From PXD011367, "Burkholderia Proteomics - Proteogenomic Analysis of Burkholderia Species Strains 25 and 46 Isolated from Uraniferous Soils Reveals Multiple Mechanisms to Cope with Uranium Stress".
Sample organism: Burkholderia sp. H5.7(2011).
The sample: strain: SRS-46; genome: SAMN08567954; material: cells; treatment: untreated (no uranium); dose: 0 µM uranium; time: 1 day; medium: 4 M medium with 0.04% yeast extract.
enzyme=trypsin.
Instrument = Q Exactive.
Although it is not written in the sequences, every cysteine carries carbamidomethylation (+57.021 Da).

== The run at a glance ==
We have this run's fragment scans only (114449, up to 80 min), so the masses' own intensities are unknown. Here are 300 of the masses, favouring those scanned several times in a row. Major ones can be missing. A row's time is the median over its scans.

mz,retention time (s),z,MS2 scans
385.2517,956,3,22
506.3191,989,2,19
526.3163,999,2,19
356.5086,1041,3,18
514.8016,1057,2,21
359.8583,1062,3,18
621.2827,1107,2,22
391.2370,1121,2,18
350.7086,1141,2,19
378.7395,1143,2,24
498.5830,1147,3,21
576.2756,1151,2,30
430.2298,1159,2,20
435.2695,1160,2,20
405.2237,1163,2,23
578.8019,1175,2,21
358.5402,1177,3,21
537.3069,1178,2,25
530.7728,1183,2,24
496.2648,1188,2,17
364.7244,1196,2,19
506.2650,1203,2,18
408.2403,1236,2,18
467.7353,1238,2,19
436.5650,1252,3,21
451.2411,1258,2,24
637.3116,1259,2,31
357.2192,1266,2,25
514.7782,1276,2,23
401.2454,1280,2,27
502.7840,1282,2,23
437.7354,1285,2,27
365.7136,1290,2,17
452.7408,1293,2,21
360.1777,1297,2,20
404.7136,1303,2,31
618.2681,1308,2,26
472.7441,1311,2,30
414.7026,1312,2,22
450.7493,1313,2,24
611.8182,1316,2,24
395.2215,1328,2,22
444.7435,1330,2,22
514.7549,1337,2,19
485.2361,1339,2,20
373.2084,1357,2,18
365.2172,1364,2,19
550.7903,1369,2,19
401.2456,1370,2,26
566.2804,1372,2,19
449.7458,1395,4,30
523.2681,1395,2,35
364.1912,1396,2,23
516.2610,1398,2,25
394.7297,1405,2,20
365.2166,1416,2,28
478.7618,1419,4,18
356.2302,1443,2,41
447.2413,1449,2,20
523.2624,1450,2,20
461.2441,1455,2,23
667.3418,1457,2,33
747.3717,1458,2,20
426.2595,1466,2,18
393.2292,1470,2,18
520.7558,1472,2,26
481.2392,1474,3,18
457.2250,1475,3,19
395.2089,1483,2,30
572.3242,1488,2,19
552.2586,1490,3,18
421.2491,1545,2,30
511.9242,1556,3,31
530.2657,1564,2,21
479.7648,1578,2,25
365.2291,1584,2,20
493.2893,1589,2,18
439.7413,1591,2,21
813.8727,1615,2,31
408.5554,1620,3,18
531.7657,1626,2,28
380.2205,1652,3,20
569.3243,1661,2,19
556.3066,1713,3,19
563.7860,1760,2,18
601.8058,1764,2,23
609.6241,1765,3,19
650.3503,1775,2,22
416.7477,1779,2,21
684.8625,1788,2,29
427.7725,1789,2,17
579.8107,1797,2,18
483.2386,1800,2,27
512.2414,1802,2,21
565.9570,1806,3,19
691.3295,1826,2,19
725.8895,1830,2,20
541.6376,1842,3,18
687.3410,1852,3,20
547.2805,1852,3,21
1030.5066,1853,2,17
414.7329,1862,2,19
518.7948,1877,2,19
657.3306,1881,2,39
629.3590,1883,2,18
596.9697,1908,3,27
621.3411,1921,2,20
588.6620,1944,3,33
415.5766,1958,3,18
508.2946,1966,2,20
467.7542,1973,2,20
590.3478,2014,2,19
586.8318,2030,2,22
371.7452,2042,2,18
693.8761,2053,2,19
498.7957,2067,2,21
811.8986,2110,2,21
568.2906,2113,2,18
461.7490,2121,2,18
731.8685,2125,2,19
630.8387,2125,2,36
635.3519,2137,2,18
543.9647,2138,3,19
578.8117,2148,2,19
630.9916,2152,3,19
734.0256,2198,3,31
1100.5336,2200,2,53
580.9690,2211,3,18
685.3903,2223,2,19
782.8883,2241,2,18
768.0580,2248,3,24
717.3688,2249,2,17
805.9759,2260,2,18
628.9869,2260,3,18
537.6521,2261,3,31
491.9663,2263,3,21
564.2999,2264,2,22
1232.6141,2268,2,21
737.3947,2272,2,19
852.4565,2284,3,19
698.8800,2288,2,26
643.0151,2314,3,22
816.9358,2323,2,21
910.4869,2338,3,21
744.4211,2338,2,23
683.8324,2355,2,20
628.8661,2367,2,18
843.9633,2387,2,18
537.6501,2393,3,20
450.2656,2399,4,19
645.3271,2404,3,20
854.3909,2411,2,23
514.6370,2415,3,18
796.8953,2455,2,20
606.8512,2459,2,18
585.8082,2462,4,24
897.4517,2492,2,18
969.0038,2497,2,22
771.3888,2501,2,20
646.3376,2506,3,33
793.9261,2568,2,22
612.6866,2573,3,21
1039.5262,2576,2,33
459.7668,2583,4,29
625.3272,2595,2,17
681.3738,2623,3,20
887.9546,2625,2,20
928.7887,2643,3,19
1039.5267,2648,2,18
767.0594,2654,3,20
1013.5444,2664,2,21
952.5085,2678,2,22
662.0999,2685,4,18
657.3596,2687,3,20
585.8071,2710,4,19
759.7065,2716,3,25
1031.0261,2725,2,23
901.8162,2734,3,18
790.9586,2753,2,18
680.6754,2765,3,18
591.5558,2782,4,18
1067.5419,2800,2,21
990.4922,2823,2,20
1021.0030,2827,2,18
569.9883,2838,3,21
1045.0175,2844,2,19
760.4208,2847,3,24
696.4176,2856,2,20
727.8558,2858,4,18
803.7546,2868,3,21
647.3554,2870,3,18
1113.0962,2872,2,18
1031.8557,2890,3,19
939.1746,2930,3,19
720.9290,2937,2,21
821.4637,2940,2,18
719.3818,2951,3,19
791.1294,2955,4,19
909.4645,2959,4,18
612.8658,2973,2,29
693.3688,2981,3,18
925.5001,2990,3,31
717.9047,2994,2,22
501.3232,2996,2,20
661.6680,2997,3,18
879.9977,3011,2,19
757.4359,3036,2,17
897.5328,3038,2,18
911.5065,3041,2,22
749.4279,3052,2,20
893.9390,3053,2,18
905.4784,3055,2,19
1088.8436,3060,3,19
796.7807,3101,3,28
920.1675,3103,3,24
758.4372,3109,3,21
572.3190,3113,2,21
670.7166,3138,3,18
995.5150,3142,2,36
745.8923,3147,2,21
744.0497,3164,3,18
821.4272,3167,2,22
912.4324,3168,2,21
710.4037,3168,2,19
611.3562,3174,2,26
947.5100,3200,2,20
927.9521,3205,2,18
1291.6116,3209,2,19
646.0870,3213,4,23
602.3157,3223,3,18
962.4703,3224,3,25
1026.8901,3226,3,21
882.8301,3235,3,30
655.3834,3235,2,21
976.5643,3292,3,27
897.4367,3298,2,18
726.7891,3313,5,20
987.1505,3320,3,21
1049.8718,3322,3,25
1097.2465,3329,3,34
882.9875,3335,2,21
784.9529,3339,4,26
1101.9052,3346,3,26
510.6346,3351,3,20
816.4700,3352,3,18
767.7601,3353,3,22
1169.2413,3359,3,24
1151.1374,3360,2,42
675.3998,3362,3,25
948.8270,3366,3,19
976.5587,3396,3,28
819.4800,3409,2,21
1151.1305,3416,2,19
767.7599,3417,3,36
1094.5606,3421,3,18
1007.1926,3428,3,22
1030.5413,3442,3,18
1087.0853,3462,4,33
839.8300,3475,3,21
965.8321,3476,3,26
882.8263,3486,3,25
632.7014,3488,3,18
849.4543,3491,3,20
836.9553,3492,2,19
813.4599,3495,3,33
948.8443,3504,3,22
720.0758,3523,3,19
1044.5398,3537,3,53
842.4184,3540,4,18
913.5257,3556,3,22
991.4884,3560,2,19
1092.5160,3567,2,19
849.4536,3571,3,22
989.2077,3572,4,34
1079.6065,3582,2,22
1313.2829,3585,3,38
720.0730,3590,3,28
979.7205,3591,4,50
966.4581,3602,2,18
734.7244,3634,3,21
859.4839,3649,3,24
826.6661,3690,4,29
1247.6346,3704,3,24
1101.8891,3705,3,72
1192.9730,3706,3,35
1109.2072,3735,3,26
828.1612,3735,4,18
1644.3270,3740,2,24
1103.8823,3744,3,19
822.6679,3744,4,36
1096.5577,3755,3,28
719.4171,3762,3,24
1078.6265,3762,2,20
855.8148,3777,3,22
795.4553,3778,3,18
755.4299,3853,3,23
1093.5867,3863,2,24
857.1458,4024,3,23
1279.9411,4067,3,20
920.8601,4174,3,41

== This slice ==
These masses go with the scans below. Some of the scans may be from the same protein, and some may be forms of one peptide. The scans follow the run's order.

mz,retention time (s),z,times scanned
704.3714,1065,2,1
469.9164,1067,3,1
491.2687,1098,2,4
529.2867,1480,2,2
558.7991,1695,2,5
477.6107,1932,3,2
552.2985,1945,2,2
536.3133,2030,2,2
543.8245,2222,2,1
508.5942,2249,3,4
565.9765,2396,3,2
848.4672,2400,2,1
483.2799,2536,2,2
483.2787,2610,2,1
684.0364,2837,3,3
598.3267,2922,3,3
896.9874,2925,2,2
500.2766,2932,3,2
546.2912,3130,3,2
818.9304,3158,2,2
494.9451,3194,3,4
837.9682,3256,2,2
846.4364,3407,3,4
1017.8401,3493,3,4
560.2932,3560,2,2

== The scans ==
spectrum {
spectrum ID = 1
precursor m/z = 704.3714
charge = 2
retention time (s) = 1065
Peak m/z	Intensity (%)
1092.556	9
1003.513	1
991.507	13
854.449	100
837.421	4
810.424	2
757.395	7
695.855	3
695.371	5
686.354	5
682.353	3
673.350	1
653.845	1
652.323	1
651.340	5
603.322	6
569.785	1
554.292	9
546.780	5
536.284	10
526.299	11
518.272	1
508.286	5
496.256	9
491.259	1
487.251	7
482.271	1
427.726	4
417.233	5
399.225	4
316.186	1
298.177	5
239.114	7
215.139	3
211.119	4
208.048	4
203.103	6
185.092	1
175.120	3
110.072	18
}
ID: TTITHPATTTHAR (secure)
Source protein: O-succinylhomoserine sulfhydrylase (metZ, A0A102KJB2, Burkholderia ubonensis)
Identified fragments:
854.449  y8
110.072  immonium H
991.507  y9
526.299  a5
536.284  b5-H2O
554.292  b5
1092.556  y10
496.256  y9(2+)
239.114  TH internal
487.251  y9-H2O(2+)
757.395  y7
203.103  b2
603.322  y11(2+)
651.340  b6
298.177  b3-H2O
546.780  y10(2+)
417.233  b4
686.354  y6
695.371  parent-H2O(2+)
399.225  b4-H2O
427.726  y8(2+)
837.421  y8-NH3
211.119  TH-CO internal
695.855  parent-NH3(2+)
175.120  y1
215.139  TI internal
185.092  b2-H2O
316.186  b3
653.845  y12(2+)

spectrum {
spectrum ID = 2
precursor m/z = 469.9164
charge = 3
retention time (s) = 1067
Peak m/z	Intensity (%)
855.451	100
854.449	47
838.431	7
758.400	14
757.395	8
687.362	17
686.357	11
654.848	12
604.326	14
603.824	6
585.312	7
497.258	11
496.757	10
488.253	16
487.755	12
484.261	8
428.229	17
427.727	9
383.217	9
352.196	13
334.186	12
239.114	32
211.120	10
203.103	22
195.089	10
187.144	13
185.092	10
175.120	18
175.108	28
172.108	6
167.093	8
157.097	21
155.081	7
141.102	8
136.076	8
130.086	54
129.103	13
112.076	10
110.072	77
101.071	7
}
The same neutral mass as scan 1, at another charge and at about the same time. Recurring here: scan 1's b2, y1, y6, y7, y8 and y8(2+).
ID: TTITHPATTTHAR (secure)
Source protein: O-succinylhomoserine sulfhydrylase (metZ, A0A102KJB2, Burkholderia ubonensis)
Identified fragments:
110.072  immonium H
854.449  y8
175.108  a2
203.103  b2
175.120  y1
352.196  ITH internal
334.186  ITH-H2O internal
686.357  y6
185.092  b2-H2O
427.727  y8(2+)
383.217  y3
484.261  y4
757.395  y7
585.312  y5

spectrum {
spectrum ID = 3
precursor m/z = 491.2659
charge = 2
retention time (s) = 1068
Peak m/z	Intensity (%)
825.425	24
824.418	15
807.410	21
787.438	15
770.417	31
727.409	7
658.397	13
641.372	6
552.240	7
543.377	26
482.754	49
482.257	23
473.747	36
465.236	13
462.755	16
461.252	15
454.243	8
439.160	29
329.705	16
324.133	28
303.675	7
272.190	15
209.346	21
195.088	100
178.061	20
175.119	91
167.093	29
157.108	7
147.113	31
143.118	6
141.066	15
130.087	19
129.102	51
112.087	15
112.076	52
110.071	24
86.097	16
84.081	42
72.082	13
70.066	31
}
ID: GHEDLVRR (secure)
Source protein: Phosphopantetheine adenylyltransferase (coaD, A0A1R1J5T7, Burkholderia ubonensis)
Identified fragments:
195.088  b2
175.119  y1
482.754  parent-NH3(2+)
770.417  y6-NH3
439.160  b4
167.093  a2
324.133  b3
543.377  y4
110.071  immonium H
482.257  parent-H2O(2+)
807.410  b7
86.097  immonium L/I
329.705  y5(2+)
462.755  y7(2+)
112.087  immonium R-NH3
272.190  y4(2+)
787.438  y6
658.397  y5
72.082  immonium V
454.243  y7-NH3(2+)
157.108  y1-H2O
552.240  b5
641.372  y5-NH3

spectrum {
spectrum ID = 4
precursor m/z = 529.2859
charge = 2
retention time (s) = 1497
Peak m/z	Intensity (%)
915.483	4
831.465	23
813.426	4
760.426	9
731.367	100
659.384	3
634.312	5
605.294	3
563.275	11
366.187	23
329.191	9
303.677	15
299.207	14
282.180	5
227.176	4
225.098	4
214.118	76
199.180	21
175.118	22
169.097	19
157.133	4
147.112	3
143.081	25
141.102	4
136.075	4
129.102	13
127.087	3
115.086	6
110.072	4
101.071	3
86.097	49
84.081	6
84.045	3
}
ID: AAALPAATTDR (probable)
Source protein: DUF3619 family protein (DM43_5078, A0AA88Z7F9, Burkholderia cepacia)
Identified fragments:
731.367  y7
214.118  b3
86.097  immonium L/I
143.081  b2
366.187  y7(2+)
175.118  y1
169.097  PA internal
563.275  y5
115.086  a2
634.312  y6
282.180  ALP internal
141.102  PA-CO internal
915.483  y9

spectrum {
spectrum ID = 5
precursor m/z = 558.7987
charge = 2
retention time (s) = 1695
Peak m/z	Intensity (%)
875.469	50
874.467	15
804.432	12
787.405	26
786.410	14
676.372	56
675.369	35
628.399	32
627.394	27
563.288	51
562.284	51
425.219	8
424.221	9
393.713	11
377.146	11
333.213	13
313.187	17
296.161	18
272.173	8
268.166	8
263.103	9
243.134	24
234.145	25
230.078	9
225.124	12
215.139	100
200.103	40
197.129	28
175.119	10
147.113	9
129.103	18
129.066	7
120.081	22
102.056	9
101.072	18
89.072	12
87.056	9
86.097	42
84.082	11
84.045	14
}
ID: EIAQLGGDVSK (secure)
Source protein: Phosphopantetheine adenylyltransferase (coaD, A0A1R1J5T7, Burkholderia ubonensis)
Identified fragments:
215.139  a2
562.284  y6
86.097  immonium L/I
200.103  AQ internal
675.369  y7
234.145  y2
243.134  b2
101.072  immonium Q
296.161  b3-H2O
129.103  y1-H2O
313.187  IAQ internal
874.467  y9
84.045  immonium E-H2O
333.213  y3
225.124  b2-H2O
84.082  immonium K-NH3
230.078  GGD internal
424.221  b4-H2O
147.113  y1
102.056  a1

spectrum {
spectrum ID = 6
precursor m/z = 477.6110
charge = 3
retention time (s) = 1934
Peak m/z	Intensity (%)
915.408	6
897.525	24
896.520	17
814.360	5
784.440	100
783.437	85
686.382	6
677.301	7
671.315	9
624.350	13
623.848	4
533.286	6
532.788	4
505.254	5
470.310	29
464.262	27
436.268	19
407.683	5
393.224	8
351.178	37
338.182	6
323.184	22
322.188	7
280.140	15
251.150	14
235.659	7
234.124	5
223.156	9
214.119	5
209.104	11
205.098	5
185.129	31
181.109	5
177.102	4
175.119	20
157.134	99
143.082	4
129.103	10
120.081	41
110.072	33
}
ID: ALAAAHLPSEPVVR (favoured); else AIAAAHLPSEPVVR (outside chance)
Source protein: 2-dehydro-3-deoxyglucarate aldolase (BW685_15770, A0A117WTV5, Burkholderia ubonensis)
Identified fragments (best match):
157.134  a2
783.437  y7
351.178  AAAH internal
110.072  immonium H
185.129  b2
470.310  y4
175.119  y1
896.520  y8
280.140  AAH internal
251.150  HL internal
209.104  AH internal
223.156  HL-CO internal
393.224  AAHL internal
235.659  y4(2+)
322.188  AHL internal
686.382  y6
181.109  AH-CO internal
214.119  AAA internal
143.082  AA internal
623.848  y12(2+)

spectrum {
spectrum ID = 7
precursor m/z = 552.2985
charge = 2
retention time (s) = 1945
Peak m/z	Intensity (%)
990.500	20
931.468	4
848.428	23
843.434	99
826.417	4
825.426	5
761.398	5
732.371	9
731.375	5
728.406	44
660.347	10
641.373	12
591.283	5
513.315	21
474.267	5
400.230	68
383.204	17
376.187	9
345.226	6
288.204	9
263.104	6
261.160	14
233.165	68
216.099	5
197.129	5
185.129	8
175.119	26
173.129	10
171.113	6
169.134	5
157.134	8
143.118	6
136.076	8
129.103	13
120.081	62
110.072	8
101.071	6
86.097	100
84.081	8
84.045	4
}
ID: LFDSQIPQR (secure)
Source protein: Chromosome partitioning protein (E3D37_44380, A0AAX2RCJ9, Burkholderia cepacia)
Identified fragments:
86.097  immonium L/I
843.434  y7
400.230  y3
233.165  a2
120.081  immonium F
728.406  y6
175.119  y1
513.315  y4
990.500  y8
383.204  y3-NH3
261.160  b2
641.373  y5
376.187  b3
101.071  immonium Q
263.104  FD internal
216.099  SQ internal
825.426  y7-H2O
591.283  b5
84.045  immonium Q-NH3

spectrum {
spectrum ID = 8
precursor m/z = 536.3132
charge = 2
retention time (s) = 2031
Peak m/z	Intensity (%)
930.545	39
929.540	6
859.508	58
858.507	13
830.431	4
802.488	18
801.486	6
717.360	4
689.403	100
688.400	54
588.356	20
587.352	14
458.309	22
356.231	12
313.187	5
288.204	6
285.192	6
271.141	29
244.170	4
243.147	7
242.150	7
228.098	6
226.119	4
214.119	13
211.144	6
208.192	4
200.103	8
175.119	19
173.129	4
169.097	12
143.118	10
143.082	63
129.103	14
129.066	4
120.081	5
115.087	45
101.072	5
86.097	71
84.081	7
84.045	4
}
ID: AAAGITEGLIR (secure)
Source protein: O-succinylhomoserine sulfhydrylase (metZ, A0A102KJB2, Burkholderia ubonensis)
Identified fragments:
86.097  immonium L/I
143.082  b2
688.400  y6
115.087  a2
271.141  b4
458.309  y4
175.119  y1
587.352  y5
858.507  y8
214.119  b3
200.103  AAG internal
242.150  AGI internal
243.147  a4
929.540  y9
801.486  y7
288.204  y2
313.187  AAGI internal
101.072  AG-CO internal
129.066  AG internal
84.045  immonium E-H2O

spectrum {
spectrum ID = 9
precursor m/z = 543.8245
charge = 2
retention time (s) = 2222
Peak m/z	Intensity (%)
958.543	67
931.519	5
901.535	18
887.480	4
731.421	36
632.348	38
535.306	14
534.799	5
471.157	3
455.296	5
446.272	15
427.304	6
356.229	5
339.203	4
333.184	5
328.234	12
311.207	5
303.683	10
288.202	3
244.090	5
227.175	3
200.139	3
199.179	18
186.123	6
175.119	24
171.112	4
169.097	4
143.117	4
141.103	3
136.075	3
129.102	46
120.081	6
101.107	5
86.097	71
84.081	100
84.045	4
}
ID: KGGIVWLASR (secure)
Source protein: Phosphohistidine phosphatase SixA (sixA, A0A102U7X4, Burkholderia cepacia)
Identified fragments:
84.081  immonium K-NH3
86.097  immonium L/I
958.543  y9
632.348  y5
731.421  y6
175.119  y1
901.535  y8
446.272  y4
535.306  parent-NH3(2+)
328.234  a4
186.123  b2
427.304  a5
356.229  b4
101.107  a1
455.296  b5
333.184  y3
169.097  b2-NH3
171.112  GI internal
339.203  b4-NH3
143.117  GI-CO internal

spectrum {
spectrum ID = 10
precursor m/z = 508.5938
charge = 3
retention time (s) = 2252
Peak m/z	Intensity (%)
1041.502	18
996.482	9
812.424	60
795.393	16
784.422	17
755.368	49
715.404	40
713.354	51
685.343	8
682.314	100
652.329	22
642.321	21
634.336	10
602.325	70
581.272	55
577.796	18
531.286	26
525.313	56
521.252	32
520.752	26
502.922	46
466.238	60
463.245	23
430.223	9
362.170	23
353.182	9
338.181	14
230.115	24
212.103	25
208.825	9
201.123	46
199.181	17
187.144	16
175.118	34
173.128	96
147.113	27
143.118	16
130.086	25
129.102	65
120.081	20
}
ID: TVQTVEALTDQYR (secure)
Source protein: Phosphohistidine phosphatase SixA (sixA, A0A102U7X4, Burkholderia cepacia)
Identified fragments:
682.314  y5
173.128  a2
466.238  y3
581.272  y4
502.922  parent-NH3(3+)
201.123  b2
175.118  y1
1041.502  b10-NH3
795.393  y6
338.181  y2
430.223  b4

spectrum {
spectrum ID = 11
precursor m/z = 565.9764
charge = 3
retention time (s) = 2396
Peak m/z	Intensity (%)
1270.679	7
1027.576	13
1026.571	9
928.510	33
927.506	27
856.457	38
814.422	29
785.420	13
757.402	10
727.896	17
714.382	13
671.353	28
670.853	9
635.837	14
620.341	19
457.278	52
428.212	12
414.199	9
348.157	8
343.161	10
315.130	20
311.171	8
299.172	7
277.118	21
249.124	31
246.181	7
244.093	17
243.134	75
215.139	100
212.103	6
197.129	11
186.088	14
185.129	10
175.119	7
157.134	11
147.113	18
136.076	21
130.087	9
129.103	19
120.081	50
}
ID: LEIANEVLGHYPNVK (secure)
Source protein: Phosphopantetheine adenylyltransferase (coaD, A0A1R1J5T7, Burkholderia ubonensis)
Identified fragments:
215.139  a2
243.134  b2
457.278  y4
814.422  y7
927.506  y8
136.076  immonium Y
315.130  ANE internal
620.341  y5
129.103  y1-H2O
147.113  y1
244.093  NE internal
186.088  AN internal
428.212  EIAN internal
157.134  IA-CO internal
343.161  NEV internal
185.129  IA internal
757.402  y6
130.087  y1-NH3
414.199  ANEV internal
670.853  y12(2+)
1026.571  y9
311.171  PNV internal
299.172  IAN internal
246.181  y2
212.103  PN internal

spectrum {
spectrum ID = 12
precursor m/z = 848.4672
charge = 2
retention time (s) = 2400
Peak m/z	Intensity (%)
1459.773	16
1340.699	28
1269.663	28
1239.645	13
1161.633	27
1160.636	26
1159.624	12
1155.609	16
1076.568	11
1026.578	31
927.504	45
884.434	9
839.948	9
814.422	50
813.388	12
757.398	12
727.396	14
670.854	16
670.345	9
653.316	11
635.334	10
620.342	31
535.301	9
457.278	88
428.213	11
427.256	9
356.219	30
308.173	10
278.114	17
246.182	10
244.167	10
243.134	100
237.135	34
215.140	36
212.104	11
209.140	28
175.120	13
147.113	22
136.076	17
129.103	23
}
The same neutral mass as scan 11, at another charge and at about the same time. The peaks in common include scan 11's y2, y4, y5, y6, y7, y8, y9 and y12(2+).
ID: LEIANEVLGHYPNVK (probable)
Source protein: Phosphopantetheine adenylyltransferase (coaD, A0A1R1J5T7, Burkholderia ubonensis)
Identified fragments:
243.134  b2
457.278  y4
814.422  y7
927.504  y8
215.140  a2
1026.578  y9
620.342  y5
356.219  b3
1269.663  y11
1340.699  y12
129.103  y1-H2O
147.113  y1
136.076  immonium Y
670.854  y12(2+)
1155.609  y10
727.396  y13(2+)
1239.645  b11
757.398  y6
212.104  PN internal
1076.568  b10
428.213  EIAN internal
653.316  b6-NH3
635.334  y11(2+)
246.182  y2
308.173  LGH internal
670.345  b6
427.256  b4
839.948  parent-NH3(2+)

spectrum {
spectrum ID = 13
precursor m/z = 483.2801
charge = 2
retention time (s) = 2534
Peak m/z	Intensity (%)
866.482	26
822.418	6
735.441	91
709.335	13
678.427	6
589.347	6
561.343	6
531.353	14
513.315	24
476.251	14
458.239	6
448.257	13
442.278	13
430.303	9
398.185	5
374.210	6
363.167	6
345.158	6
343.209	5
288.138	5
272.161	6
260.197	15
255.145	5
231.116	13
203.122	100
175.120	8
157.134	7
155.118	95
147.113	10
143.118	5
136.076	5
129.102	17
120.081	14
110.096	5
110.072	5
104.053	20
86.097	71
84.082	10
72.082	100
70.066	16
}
ID: VMGFTGLLK (secure)
Source protein: Phosphopantetheine adenylyltransferase (coaD, A0A1R1J5T7, Burkholderia ubonensis)
Identified fragments:
72.082  immonium V
203.122  a2
735.441  y7
86.097  immonium L/I
866.482  y8
104.053  immonium M
129.102  y1-H2O
260.197  y2
120.081  immonium F
531.353  y5
231.116  b2
84.082  immonium K-NH3
147.113  y1
430.303  y4
363.167  GFTG internal
272.161  TGL internal
288.138  b3

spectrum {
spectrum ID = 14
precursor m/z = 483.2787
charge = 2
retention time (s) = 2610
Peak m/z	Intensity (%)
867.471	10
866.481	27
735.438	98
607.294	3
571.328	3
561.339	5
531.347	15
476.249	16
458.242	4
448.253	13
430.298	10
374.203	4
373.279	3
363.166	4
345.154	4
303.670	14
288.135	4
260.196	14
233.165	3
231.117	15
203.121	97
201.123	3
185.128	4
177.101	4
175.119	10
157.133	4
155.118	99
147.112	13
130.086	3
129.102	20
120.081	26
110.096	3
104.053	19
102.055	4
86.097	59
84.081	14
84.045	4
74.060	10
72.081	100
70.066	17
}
Same precursor as scan 13. Recurring here: scan 13's b2, b3, y1, y2, y4, y5, y7 and y8.
ID: VMGFTGLLK (secure)
Source protein: Phosphopantetheine adenylyltransferase (coaD, A0A1R1J5T7, Burkholderia ubonensis)
Identified fragments:
72.081  immonium V
735.438  y7
203.121  a2
86.097  immonium L/I
866.481  y8
120.081  immonium F
129.102  y1-H2O
104.053  immonium M
531.347  y5
231.117  b2
84.081  immonium K-NH3
260.196  y2
147.112  y1
430.298  y4
74.060  immonium T
288.135  b3
363.166  GFTG internal
130.086  y1-NH3
373.279  y3

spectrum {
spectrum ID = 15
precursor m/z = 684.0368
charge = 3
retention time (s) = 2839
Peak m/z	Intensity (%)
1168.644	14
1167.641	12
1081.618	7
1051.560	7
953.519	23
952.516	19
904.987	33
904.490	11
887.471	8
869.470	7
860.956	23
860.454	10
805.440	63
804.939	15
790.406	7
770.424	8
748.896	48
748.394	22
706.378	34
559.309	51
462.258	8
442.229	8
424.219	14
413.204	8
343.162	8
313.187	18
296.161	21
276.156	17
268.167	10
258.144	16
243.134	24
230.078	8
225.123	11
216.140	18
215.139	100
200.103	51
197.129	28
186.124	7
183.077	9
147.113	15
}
Against scan 5, this peptide measures about 933.51 Da heavier. The peaks in common include that scan's b2 and y1. Shifted by that mass: that scan's y2 to 1167.641 (y10 here).
ID: EIAQLGGDVSKFVFPSVEK (secure)
Source protein: Phosphopantetheine adenylyltransferase (coaD, A0A1R1J5T7, Burkholderia ubonensis)
Identified fragments:
215.139  a2
805.440  y7
200.103  AQ internal
559.309  y5
706.378  y6
243.134  b2
953.519  y8 M+1
748.394  y14(2+)
296.161  b3-H2O
952.516  y8
313.187  IAQ internal
216.140  a2 M+1
276.156  y2
258.144  y2-H2O
147.113  y1
804.939  y15(2+)
424.219  b4-H2O
1168.644  y10 M+1
1167.641  y10
225.123  b2-H2O
904.490  y17(2+)
860.454  y16-NH3(2+)
230.078  GGD internal
462.258  y4
442.229  b4
413.204  PSVE internal
343.162  LGGD internal

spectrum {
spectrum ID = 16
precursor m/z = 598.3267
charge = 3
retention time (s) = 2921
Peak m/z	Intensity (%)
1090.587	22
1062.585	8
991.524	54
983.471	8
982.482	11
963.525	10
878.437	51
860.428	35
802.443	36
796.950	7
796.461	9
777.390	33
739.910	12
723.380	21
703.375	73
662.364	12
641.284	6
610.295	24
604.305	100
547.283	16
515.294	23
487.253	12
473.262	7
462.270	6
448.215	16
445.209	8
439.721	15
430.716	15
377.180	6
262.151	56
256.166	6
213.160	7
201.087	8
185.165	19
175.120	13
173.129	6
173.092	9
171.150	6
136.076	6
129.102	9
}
ID: RASSIFDTLVVGVADSR (secure)
Source protein: Phosphopantetheine adenylyltransferase (coaD, A0A1R1J5T7, Burkholderia ubonensis)
Identified fragments:
604.305  y6
703.375  y7
262.151  y2
991.524  b9
878.437  b8
802.443  y8
860.428  b8-H2O
777.390  b7
515.294  b5
1090.587  b10
185.165  LV-CO internal
448.215  y4
547.283  y5
439.721  b8(2+)
430.716  b8-H2O(2+)
175.120  y1
662.364  b6
963.525  a9
213.160  LV internal
256.166  VVG internal
377.180  y3

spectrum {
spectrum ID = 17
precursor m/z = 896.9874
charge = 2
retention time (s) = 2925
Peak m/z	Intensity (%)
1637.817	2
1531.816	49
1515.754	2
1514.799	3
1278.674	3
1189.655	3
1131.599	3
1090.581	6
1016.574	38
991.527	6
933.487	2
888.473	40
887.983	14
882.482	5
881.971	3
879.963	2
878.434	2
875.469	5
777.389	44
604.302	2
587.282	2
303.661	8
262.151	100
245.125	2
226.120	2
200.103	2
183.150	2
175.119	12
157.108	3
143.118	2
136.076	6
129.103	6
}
Same neutral mass as scan 16, in a different charge state and at about the same time. The peaks in common include that scan's b7, b8, b9, b10, y1, y2 and y6.
ID: RASSIFDTLVVGVADSR (secure)
Source protein: Phosphopantetheine adenylyltransferase (coaD, A0A1R1J5T7, Burkholderia ubonensis)
Identified fragments:
262.151  y2
1531.816  b15
777.389  b7
888.473  parent-NH3(2+)
1016.574  y10
887.983  parent-H2O(2+)
175.119  y1
991.527  b9
1090.581  b10
157.108  y1-H2O
1131.599  y11
1514.799  b15-NH3
1278.674  y12
1189.655  b11
604.302  y6
587.282  y6-NH3
245.125  y2-NH3
878.434  b8

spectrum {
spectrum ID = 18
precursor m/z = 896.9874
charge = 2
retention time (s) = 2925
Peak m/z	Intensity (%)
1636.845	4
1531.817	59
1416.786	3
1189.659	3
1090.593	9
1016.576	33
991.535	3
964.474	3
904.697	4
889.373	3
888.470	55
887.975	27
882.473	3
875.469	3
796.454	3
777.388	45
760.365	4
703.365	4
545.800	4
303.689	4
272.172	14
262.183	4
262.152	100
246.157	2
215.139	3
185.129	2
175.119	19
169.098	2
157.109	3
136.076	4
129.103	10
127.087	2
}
The same precursor as scan 17 and at about the same time. Recurring here: scan 17's b7, b10, b11, b15, y1, y2 and y10.
ID: RASSIFDTLVVGVADSR (secure)
Source protein: Phosphopantetheine adenylyltransferase (coaD, A0A1R1J5T7, Burkholderia ubonensis)
Identified fragments:
262.152  y2
1531.817  b15
888.470  parent-NH3(2+)
777.388  b7
1016.576  y10
887.975  parent-H2O(2+)
175.119  y1
1090.593  b10
1636.845  y16
545.800  b10(2+)
760.365  b7-NH3
1189.659  b11
1416.786  b14
157.109  y1-H2O
215.139  TL internal

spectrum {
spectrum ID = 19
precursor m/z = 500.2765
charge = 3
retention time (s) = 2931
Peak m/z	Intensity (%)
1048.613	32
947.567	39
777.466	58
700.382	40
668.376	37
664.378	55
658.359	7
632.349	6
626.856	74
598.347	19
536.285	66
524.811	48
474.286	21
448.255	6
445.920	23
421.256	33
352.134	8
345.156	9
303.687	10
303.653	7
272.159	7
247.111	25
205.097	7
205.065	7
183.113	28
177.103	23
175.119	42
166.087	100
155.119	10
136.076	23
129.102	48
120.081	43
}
ID: VM(ox)GFTGLLKDFVR (secure)
Source protein: Phosphopantetheine adenylyltransferase (coaD, A0A1R1J5T7, Burkholderia ubonensis)
Identified fragments:
626.856  y11(2+)
536.285  y4
777.466  y6
664.378  y5
524.811  y9(2+)
120.081  immonium F
175.119  y1
700.382  y12(2+)
947.567  y8
668.376  y12-CH4SO(2+)
421.256  y3
1048.613  y9
183.113  b2-CH4SO
247.111  b2
177.103  GF-CO internal
474.286  y8(2+)
598.347  y10(2+)
352.134  M(ox)GF internal
272.159  TGL internal
658.359  b7-CH4SO
205.065  M(ox)G internal
205.097  GF internal

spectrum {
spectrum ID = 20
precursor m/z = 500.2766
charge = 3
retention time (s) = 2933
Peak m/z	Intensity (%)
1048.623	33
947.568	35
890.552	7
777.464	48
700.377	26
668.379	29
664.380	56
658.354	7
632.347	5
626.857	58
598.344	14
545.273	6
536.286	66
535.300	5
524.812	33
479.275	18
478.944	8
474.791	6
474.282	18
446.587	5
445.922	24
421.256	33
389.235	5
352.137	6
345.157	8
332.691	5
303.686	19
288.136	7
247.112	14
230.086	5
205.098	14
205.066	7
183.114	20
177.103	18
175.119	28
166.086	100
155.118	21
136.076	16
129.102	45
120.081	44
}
Same precursor as scan 19 and at about the same time. The peaks in common include scan 19's y6, y8, y8(2+), y9, y9(2+), y10(2+), y11(2+) and y12(2+).
ID: VM(ox)GFTGLLKDFVR (secure)
Source protein: Phosphopantetheine adenylyltransferase (coaD, A0A1R1J5T7, Burkholderia ubonensis)
Identified fragments:
536.286  y4
626.857  y11(2+)
664.380  y5
777.464  y6
120.081  immonium F
947.568  y8
421.256  y3
524.812  y9(2+)
1048.623  y9
668.379  y12-CH4SO(2+)
175.119  y1
700.377  y12(2+)
183.114  b2-CH4SO
177.103  GF-CO internal
474.282  y8(2+)
598.344  y10(2+)
205.098  GF internal
247.112  b2
478.944  parent-CH4SO(3+)
658.354  b7-CH4SO
890.552  y7
205.066  M(ox)G internal
545.273  b6-CH4SO
332.691  y5(2+)
389.235  y6(2+)

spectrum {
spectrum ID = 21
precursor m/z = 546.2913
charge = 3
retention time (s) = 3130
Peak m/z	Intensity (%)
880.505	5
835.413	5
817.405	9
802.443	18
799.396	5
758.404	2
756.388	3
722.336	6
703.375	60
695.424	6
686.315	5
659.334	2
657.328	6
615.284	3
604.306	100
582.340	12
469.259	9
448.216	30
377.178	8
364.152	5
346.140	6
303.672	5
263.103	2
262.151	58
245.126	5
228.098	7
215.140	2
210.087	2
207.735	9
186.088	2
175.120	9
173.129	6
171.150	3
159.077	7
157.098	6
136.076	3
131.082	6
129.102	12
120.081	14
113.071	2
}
Against scan 16, the neutral mass is about 156.11 Da lighter. Recurring here: scan 16's y1, y2, y3, y4, y6, y7 and y8. Shifted by that mass: scan 16's b8 to 722.336 (b7 here).
ID: ASSIFDTLVVGVADSR (secure)
Source protein: Phosphopantetheine adenylyltransferase (coaD, A0A1R1J5T7, Burkholderia ubonensis)
Identified fragments:
604.306  y6
703.375  y7
262.151  y2
448.216  y4
802.443  y8
120.081  immonium F
129.102  VG-CO internal
175.120  y1
817.405  b8-H2O
377.178  y3
159.077  b2
228.098  b3-H2O
722.336  b7
157.098  VG internal
346.140  FDT-H2O internal
131.082  a2
364.152  FDT internal
245.126  y2-NH3
263.103  FD internal
215.140  TL internal

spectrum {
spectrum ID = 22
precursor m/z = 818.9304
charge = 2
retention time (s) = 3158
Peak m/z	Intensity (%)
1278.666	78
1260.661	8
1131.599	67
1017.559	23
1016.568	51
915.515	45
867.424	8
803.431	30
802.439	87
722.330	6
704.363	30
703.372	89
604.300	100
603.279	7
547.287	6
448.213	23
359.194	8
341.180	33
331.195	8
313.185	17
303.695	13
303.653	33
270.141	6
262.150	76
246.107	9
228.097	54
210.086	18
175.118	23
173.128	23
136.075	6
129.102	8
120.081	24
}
Same neutral mass as scan 21, in a different charge state and at about the same time. The peaks in common include scan 21's b7, y1, y2, y4, y6, y7 and y8.
ID: ASSIFDTLVVGVADSR (secure)
Source protein: Phosphopantetheine adenylyltransferase (coaD, A0A1R1J5T7, Burkholderia ubonensis)
Identified fragments:
604.300  y6
703.372  y7
802.439  y8
1278.666  y12
262.150  y2
1131.599  y11
228.097  b3-H2O
1016.568  y10
915.515  y9
341.180  b4-H2O
120.081  immonium F
175.118  y1
448.213  y4
246.107  b3
331.195  a4
359.194  b4
1260.661  b13
603.279  b6-H2O
722.330  b7
547.287  y5

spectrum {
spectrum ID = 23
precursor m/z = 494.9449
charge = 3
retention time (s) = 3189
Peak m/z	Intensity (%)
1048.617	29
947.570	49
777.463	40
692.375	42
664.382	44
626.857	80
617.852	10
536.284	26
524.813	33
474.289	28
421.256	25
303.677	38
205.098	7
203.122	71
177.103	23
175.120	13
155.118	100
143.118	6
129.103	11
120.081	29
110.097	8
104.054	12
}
Compared with scan 19, this peptide measures about 15.99 Da lighter. The peaks in common include scan 19's y4, y5, y6, y8, y8(2+), y9, y9(2+) and y11(2+). Shifted by that mass, divided by the ion's charge: scan 19's y12(2+) to 692.375.
ID: VMGFTGLLKDFVR (secure)
Source protein: Phosphopantetheine adenylyltransferase (coaD, A0A1R1J5T7, Burkholderia ubonensis)
Identified fragments:
626.857  y11(2+)
203.122  a2
947.570  y8
664.382  y5
692.375  y12(2+)
777.463  y6
524.813  y9(2+)
120.081  immonium F
1048.617  y9
474.289  y8(2+)
536.284  y4
421.256  y3
177.103  GF-CO internal
175.120  y1
104.054  immonium M
617.852  y11-H2O(2+)
205.098  GF internal

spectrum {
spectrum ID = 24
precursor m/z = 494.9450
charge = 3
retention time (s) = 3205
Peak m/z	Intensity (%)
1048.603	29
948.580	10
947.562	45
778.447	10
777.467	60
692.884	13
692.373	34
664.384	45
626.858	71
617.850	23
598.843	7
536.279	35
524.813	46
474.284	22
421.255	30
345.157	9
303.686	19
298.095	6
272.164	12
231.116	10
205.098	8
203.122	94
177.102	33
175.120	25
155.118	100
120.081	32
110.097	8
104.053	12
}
Same precursor as scan 23 and at about the same time. The peaks in common include that scan's y5, y6, y8, y8(2+), y9, y9(2+), y11(2+) and y12(2+).
ID: VMGFTGLLKDFVR (secure)
Source protein: Phosphopantetheine adenylyltransferase (coaD, A0A1R1J5T7, Burkholderia ubonensis)
Identified fragments:
203.122  a2
626.858  y11(2+)
777.467  y6
524.813  y9(2+)
664.384  y5
947.562  y8
536.279  y4
692.373  y12(2+)
177.102  GF-CO internal
120.081  immonium F
421.255  y3
1048.603  y9
175.120  y1
617.850  y11-H2O(2+)
474.284  y8(2+)
104.053  immonium M
231.116  b2
205.098  GF internal

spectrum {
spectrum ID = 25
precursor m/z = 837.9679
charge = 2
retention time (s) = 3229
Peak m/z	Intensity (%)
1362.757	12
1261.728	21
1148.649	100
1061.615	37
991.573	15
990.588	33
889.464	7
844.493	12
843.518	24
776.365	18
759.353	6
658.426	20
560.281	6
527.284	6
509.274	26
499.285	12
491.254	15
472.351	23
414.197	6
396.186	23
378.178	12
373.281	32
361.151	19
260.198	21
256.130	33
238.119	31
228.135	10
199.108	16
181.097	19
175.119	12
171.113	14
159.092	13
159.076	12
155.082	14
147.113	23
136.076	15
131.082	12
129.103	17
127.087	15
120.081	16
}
ID: SAGPTLSAFNAWVLLK (secure)
Source protein: O-succinylhomoserine sulfhydrylase (metZ, A0A102KJB2, Burkholderia ubonensis)
Identified fragments:
1148.649  y10
1061.615  y9
256.130  GPT internal
990.588  y8
373.281  y3
238.119  GPT-H2O internal
509.274  b6-H2O
843.518  y7
147.113  y1
472.351  y4
396.186  b5-H2O
1261.728  y11
260.198  y2
658.426  y5
181.097  PT-H2O internal
129.103  y1-H2O
199.108  PT internal
120.081  immonium F
127.087  GP-CO internal
171.113  PT-CO internal
155.082  GP internal
159.092  immonium W
1362.757  y12
499.285  a6
159.076  b2
131.082  a2
414.197  b5
527.284  b6

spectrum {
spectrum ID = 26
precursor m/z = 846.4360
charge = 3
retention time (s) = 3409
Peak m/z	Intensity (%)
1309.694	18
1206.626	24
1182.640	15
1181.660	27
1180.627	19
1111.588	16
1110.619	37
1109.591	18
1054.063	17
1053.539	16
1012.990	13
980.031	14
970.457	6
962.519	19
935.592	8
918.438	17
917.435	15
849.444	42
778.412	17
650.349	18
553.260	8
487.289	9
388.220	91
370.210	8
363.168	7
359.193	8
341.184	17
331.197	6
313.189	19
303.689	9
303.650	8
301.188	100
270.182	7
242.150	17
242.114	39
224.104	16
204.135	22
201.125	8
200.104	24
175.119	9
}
ID: ASTVTEADAAAQLQAFLAQYVSPGK (secure)
Source protein: Oligoribonuclease (orn, A0A118QZJ4, Burkholderia ubonensis)
Identified fragments:
301.188  y3
388.220  y4
849.444  y8
242.114  b3-H2O
200.104  AQ internal
204.135  y2
1180.627  y11
962.519  y9
313.189  AQL internal
1109.591  y10
650.349  y6
778.412  y7
341.184  b4-H2O
918.438  b10 M+1
242.150  QL internal
917.435  b10
487.289  y5
370.210  y4-H2O
359.193  b4
201.125  TV internal
363.168  AQY internal
331.197  a4
970.457  b11-H2O

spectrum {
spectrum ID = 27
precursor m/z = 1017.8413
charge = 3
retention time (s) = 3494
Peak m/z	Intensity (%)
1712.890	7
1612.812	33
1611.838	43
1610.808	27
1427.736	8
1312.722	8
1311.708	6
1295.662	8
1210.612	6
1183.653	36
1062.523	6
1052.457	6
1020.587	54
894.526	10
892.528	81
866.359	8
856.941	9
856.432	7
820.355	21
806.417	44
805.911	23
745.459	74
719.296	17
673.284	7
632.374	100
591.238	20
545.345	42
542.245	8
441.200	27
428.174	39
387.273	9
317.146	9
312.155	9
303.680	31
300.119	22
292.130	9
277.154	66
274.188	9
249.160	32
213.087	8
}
ID: YLLPDVETMFMTPSDQYQFISGTIVR (secure)
Source protein: Phosphopantetheine adenylyltransferase (coaD, A0A1R1J5T7, Burkholderia ubonensis)
Identified fragments:
632.374  y6
892.528  y8
745.459  y7
277.154  b2
1020.587  y9
806.417  y14(2+) M+1
545.345  y5
1183.653  y10
249.160  a2
441.200  PDVE internal
1610.808  y14
805.911  y14(2+)
300.119  PSD internal
292.130  QY internal
312.155  PDV internal
387.273  y3
274.188  y2
542.245  PDVET internal
213.087  PD internal
1312.722  y11 M+1
673.284  PDVETM internal
856.432  y15(2+)
1062.523  b9
1311.708  y11

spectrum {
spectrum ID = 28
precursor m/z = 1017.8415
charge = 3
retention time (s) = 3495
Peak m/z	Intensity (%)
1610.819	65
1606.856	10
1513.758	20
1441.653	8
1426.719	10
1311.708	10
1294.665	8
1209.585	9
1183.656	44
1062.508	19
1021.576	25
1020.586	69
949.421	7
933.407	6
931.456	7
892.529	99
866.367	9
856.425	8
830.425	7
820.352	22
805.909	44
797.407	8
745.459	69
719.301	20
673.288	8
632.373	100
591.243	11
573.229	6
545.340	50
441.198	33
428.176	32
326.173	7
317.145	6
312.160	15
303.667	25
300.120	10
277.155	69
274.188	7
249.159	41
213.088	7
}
The same precursor as scan 27 and at about the same time. Recurring here: scan 27's y7, y8, y9, y10, y11, y14, y14(2+) and y15(2+).
ID: YLLPDVETMFMTPSDQYQFISGTIVR (secure)
Source protein: Phosphopantetheine adenylyltransferase (coaD, A0A1R1J5T7, Burkholderia ubonensis)
Identified fragments:
632.373  y6
892.529  y8
745.459  y7
1020.586  y9
277.155  b2
1610.819  y14
545.340  y5
1183.656  y10
805.909  y14(2+)
249.159  a2
441.198  PDVE internal
428.176  PSDQ internal
719.301  PSDQYQ internal
1513.758  y13
1062.508  b9
591.243  PSDQY internal
300.120  PSD internal
1311.708  y11
1426.719  y12
1209.585  b10
1294.665  y11-NH3
797.407  y14-NH3(2+)
673.288  PDVETM internal
856.425  y15(2+)
1441.653  b12
830.425  b7
213.088  PD internal
274.188  y2
326.173  LPD internal

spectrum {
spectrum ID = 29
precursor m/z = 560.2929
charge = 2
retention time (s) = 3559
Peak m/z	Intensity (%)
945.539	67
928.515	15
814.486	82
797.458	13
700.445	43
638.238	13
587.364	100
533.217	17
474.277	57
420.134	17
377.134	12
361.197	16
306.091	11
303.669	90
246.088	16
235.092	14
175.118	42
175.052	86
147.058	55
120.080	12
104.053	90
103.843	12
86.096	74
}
ID: (carb)-MMNLILWR (probable)
Source protein: Phosphohistidine phosphatase SixA (sixA, A0A102U7X4, Burkholderia cepacia)
Identified fragments:
587.364  y4
104.053  immonium M
175.052  b1
814.486  y6
86.096  immonium L/I
945.539  y7
474.277  y3
147.058  a1
700.445  y5
175.118  y1
420.134  b3
533.217  b4
361.197  y2
246.088  MN internal
928.515  y7-NH3
797.458  y6-NH3
306.091  b2

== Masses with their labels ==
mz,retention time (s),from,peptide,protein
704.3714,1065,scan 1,TTITHPATTTHAR,metZ
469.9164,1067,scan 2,TTITHPATTTHAR,metZ
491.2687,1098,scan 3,GHEDLVRR,coaD
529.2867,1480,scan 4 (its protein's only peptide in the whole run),AAALPAATTDR,DUF3619 family protein (A0AA88Z7F9) (rests on one peptide)
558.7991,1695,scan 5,EIAQLGGDVSK,coaD
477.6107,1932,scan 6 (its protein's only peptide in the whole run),ALAAAHLPSEPVVR (I or L uncertain),2-dehydro-3-deoxyglucarate aldolase (A0A117WTV5) (rests on one peptide)
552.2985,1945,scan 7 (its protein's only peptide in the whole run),LFDSQIPQR,Chromosome partitioning protein (A0AAX2RCJ9) (rests on one peptide)
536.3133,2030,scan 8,AAAGITEGLIR,metZ
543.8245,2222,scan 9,KGGIVWLASR,sixA
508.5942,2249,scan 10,TVQTVEALTDQYR,sixA
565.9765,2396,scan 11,LEIANEVLGHYPNVK,coaD
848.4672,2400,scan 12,LEIANEVLGHYPNVK,coaD
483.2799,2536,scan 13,VMGFTGLLK,coaD
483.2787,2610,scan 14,VMGFTGLLK,coaD
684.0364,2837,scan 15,EIAQLGGDVSKFVFPSVEK,coaD
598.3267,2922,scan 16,RASSIFDTLVVGVADSR,coaD
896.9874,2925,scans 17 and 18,RASSIFDTLVVGVADSR,coaD
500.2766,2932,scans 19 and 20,VM(ox)GFTGLLKDFVR,coaD
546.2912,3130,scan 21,ASSIFDTLVVGVADSR,coaD
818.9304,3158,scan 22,ASSIFDTLVVGVADSR,coaD
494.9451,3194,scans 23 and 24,VMGFTGLLKDFVR,coaD
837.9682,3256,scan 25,SAGPTLSAFNAWVLLK,metZ
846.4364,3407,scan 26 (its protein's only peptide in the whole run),ASTVTEADAAAQLQAFLAQYVSPGK,orn (rests on one peptide)
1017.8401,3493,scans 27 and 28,YLLPDVETMFMTPSDQYQFISGTIVR,coaD
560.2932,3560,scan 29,(carb)-MMNLILWR,sixA

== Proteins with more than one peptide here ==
- Scans 1, 2, 8 and 25: 3 peptides of O-succinylhomoserine sulfhydrylase (metZ, A0A102KJB2, Burkholderia ubonensis). These scans cover residues 237-252, 346-358 and 365-375 of its 396 residues.
- Scans 3, 5, 11, 12, 13, 14, 15, 16, 17, 18, 19, 20, 21, 22, 23, 24, 27 and 28: 9 peptides of Phosphopantetheine adenylyltransferase (coaD, A0A1R1J5T7, Burkholderia ubonensis). These scans cover residues 16-39, 51-78 and 107-151 of its 166 residues.
- Scans 9, 10 and 29: 3 peptides of Phosphohistidine phosphatase SixA (sixA, A0A102U7X4, Burkholderia cepacia). These scans cover residues 1-8, 57-69 and 125-134 of its 153 residues.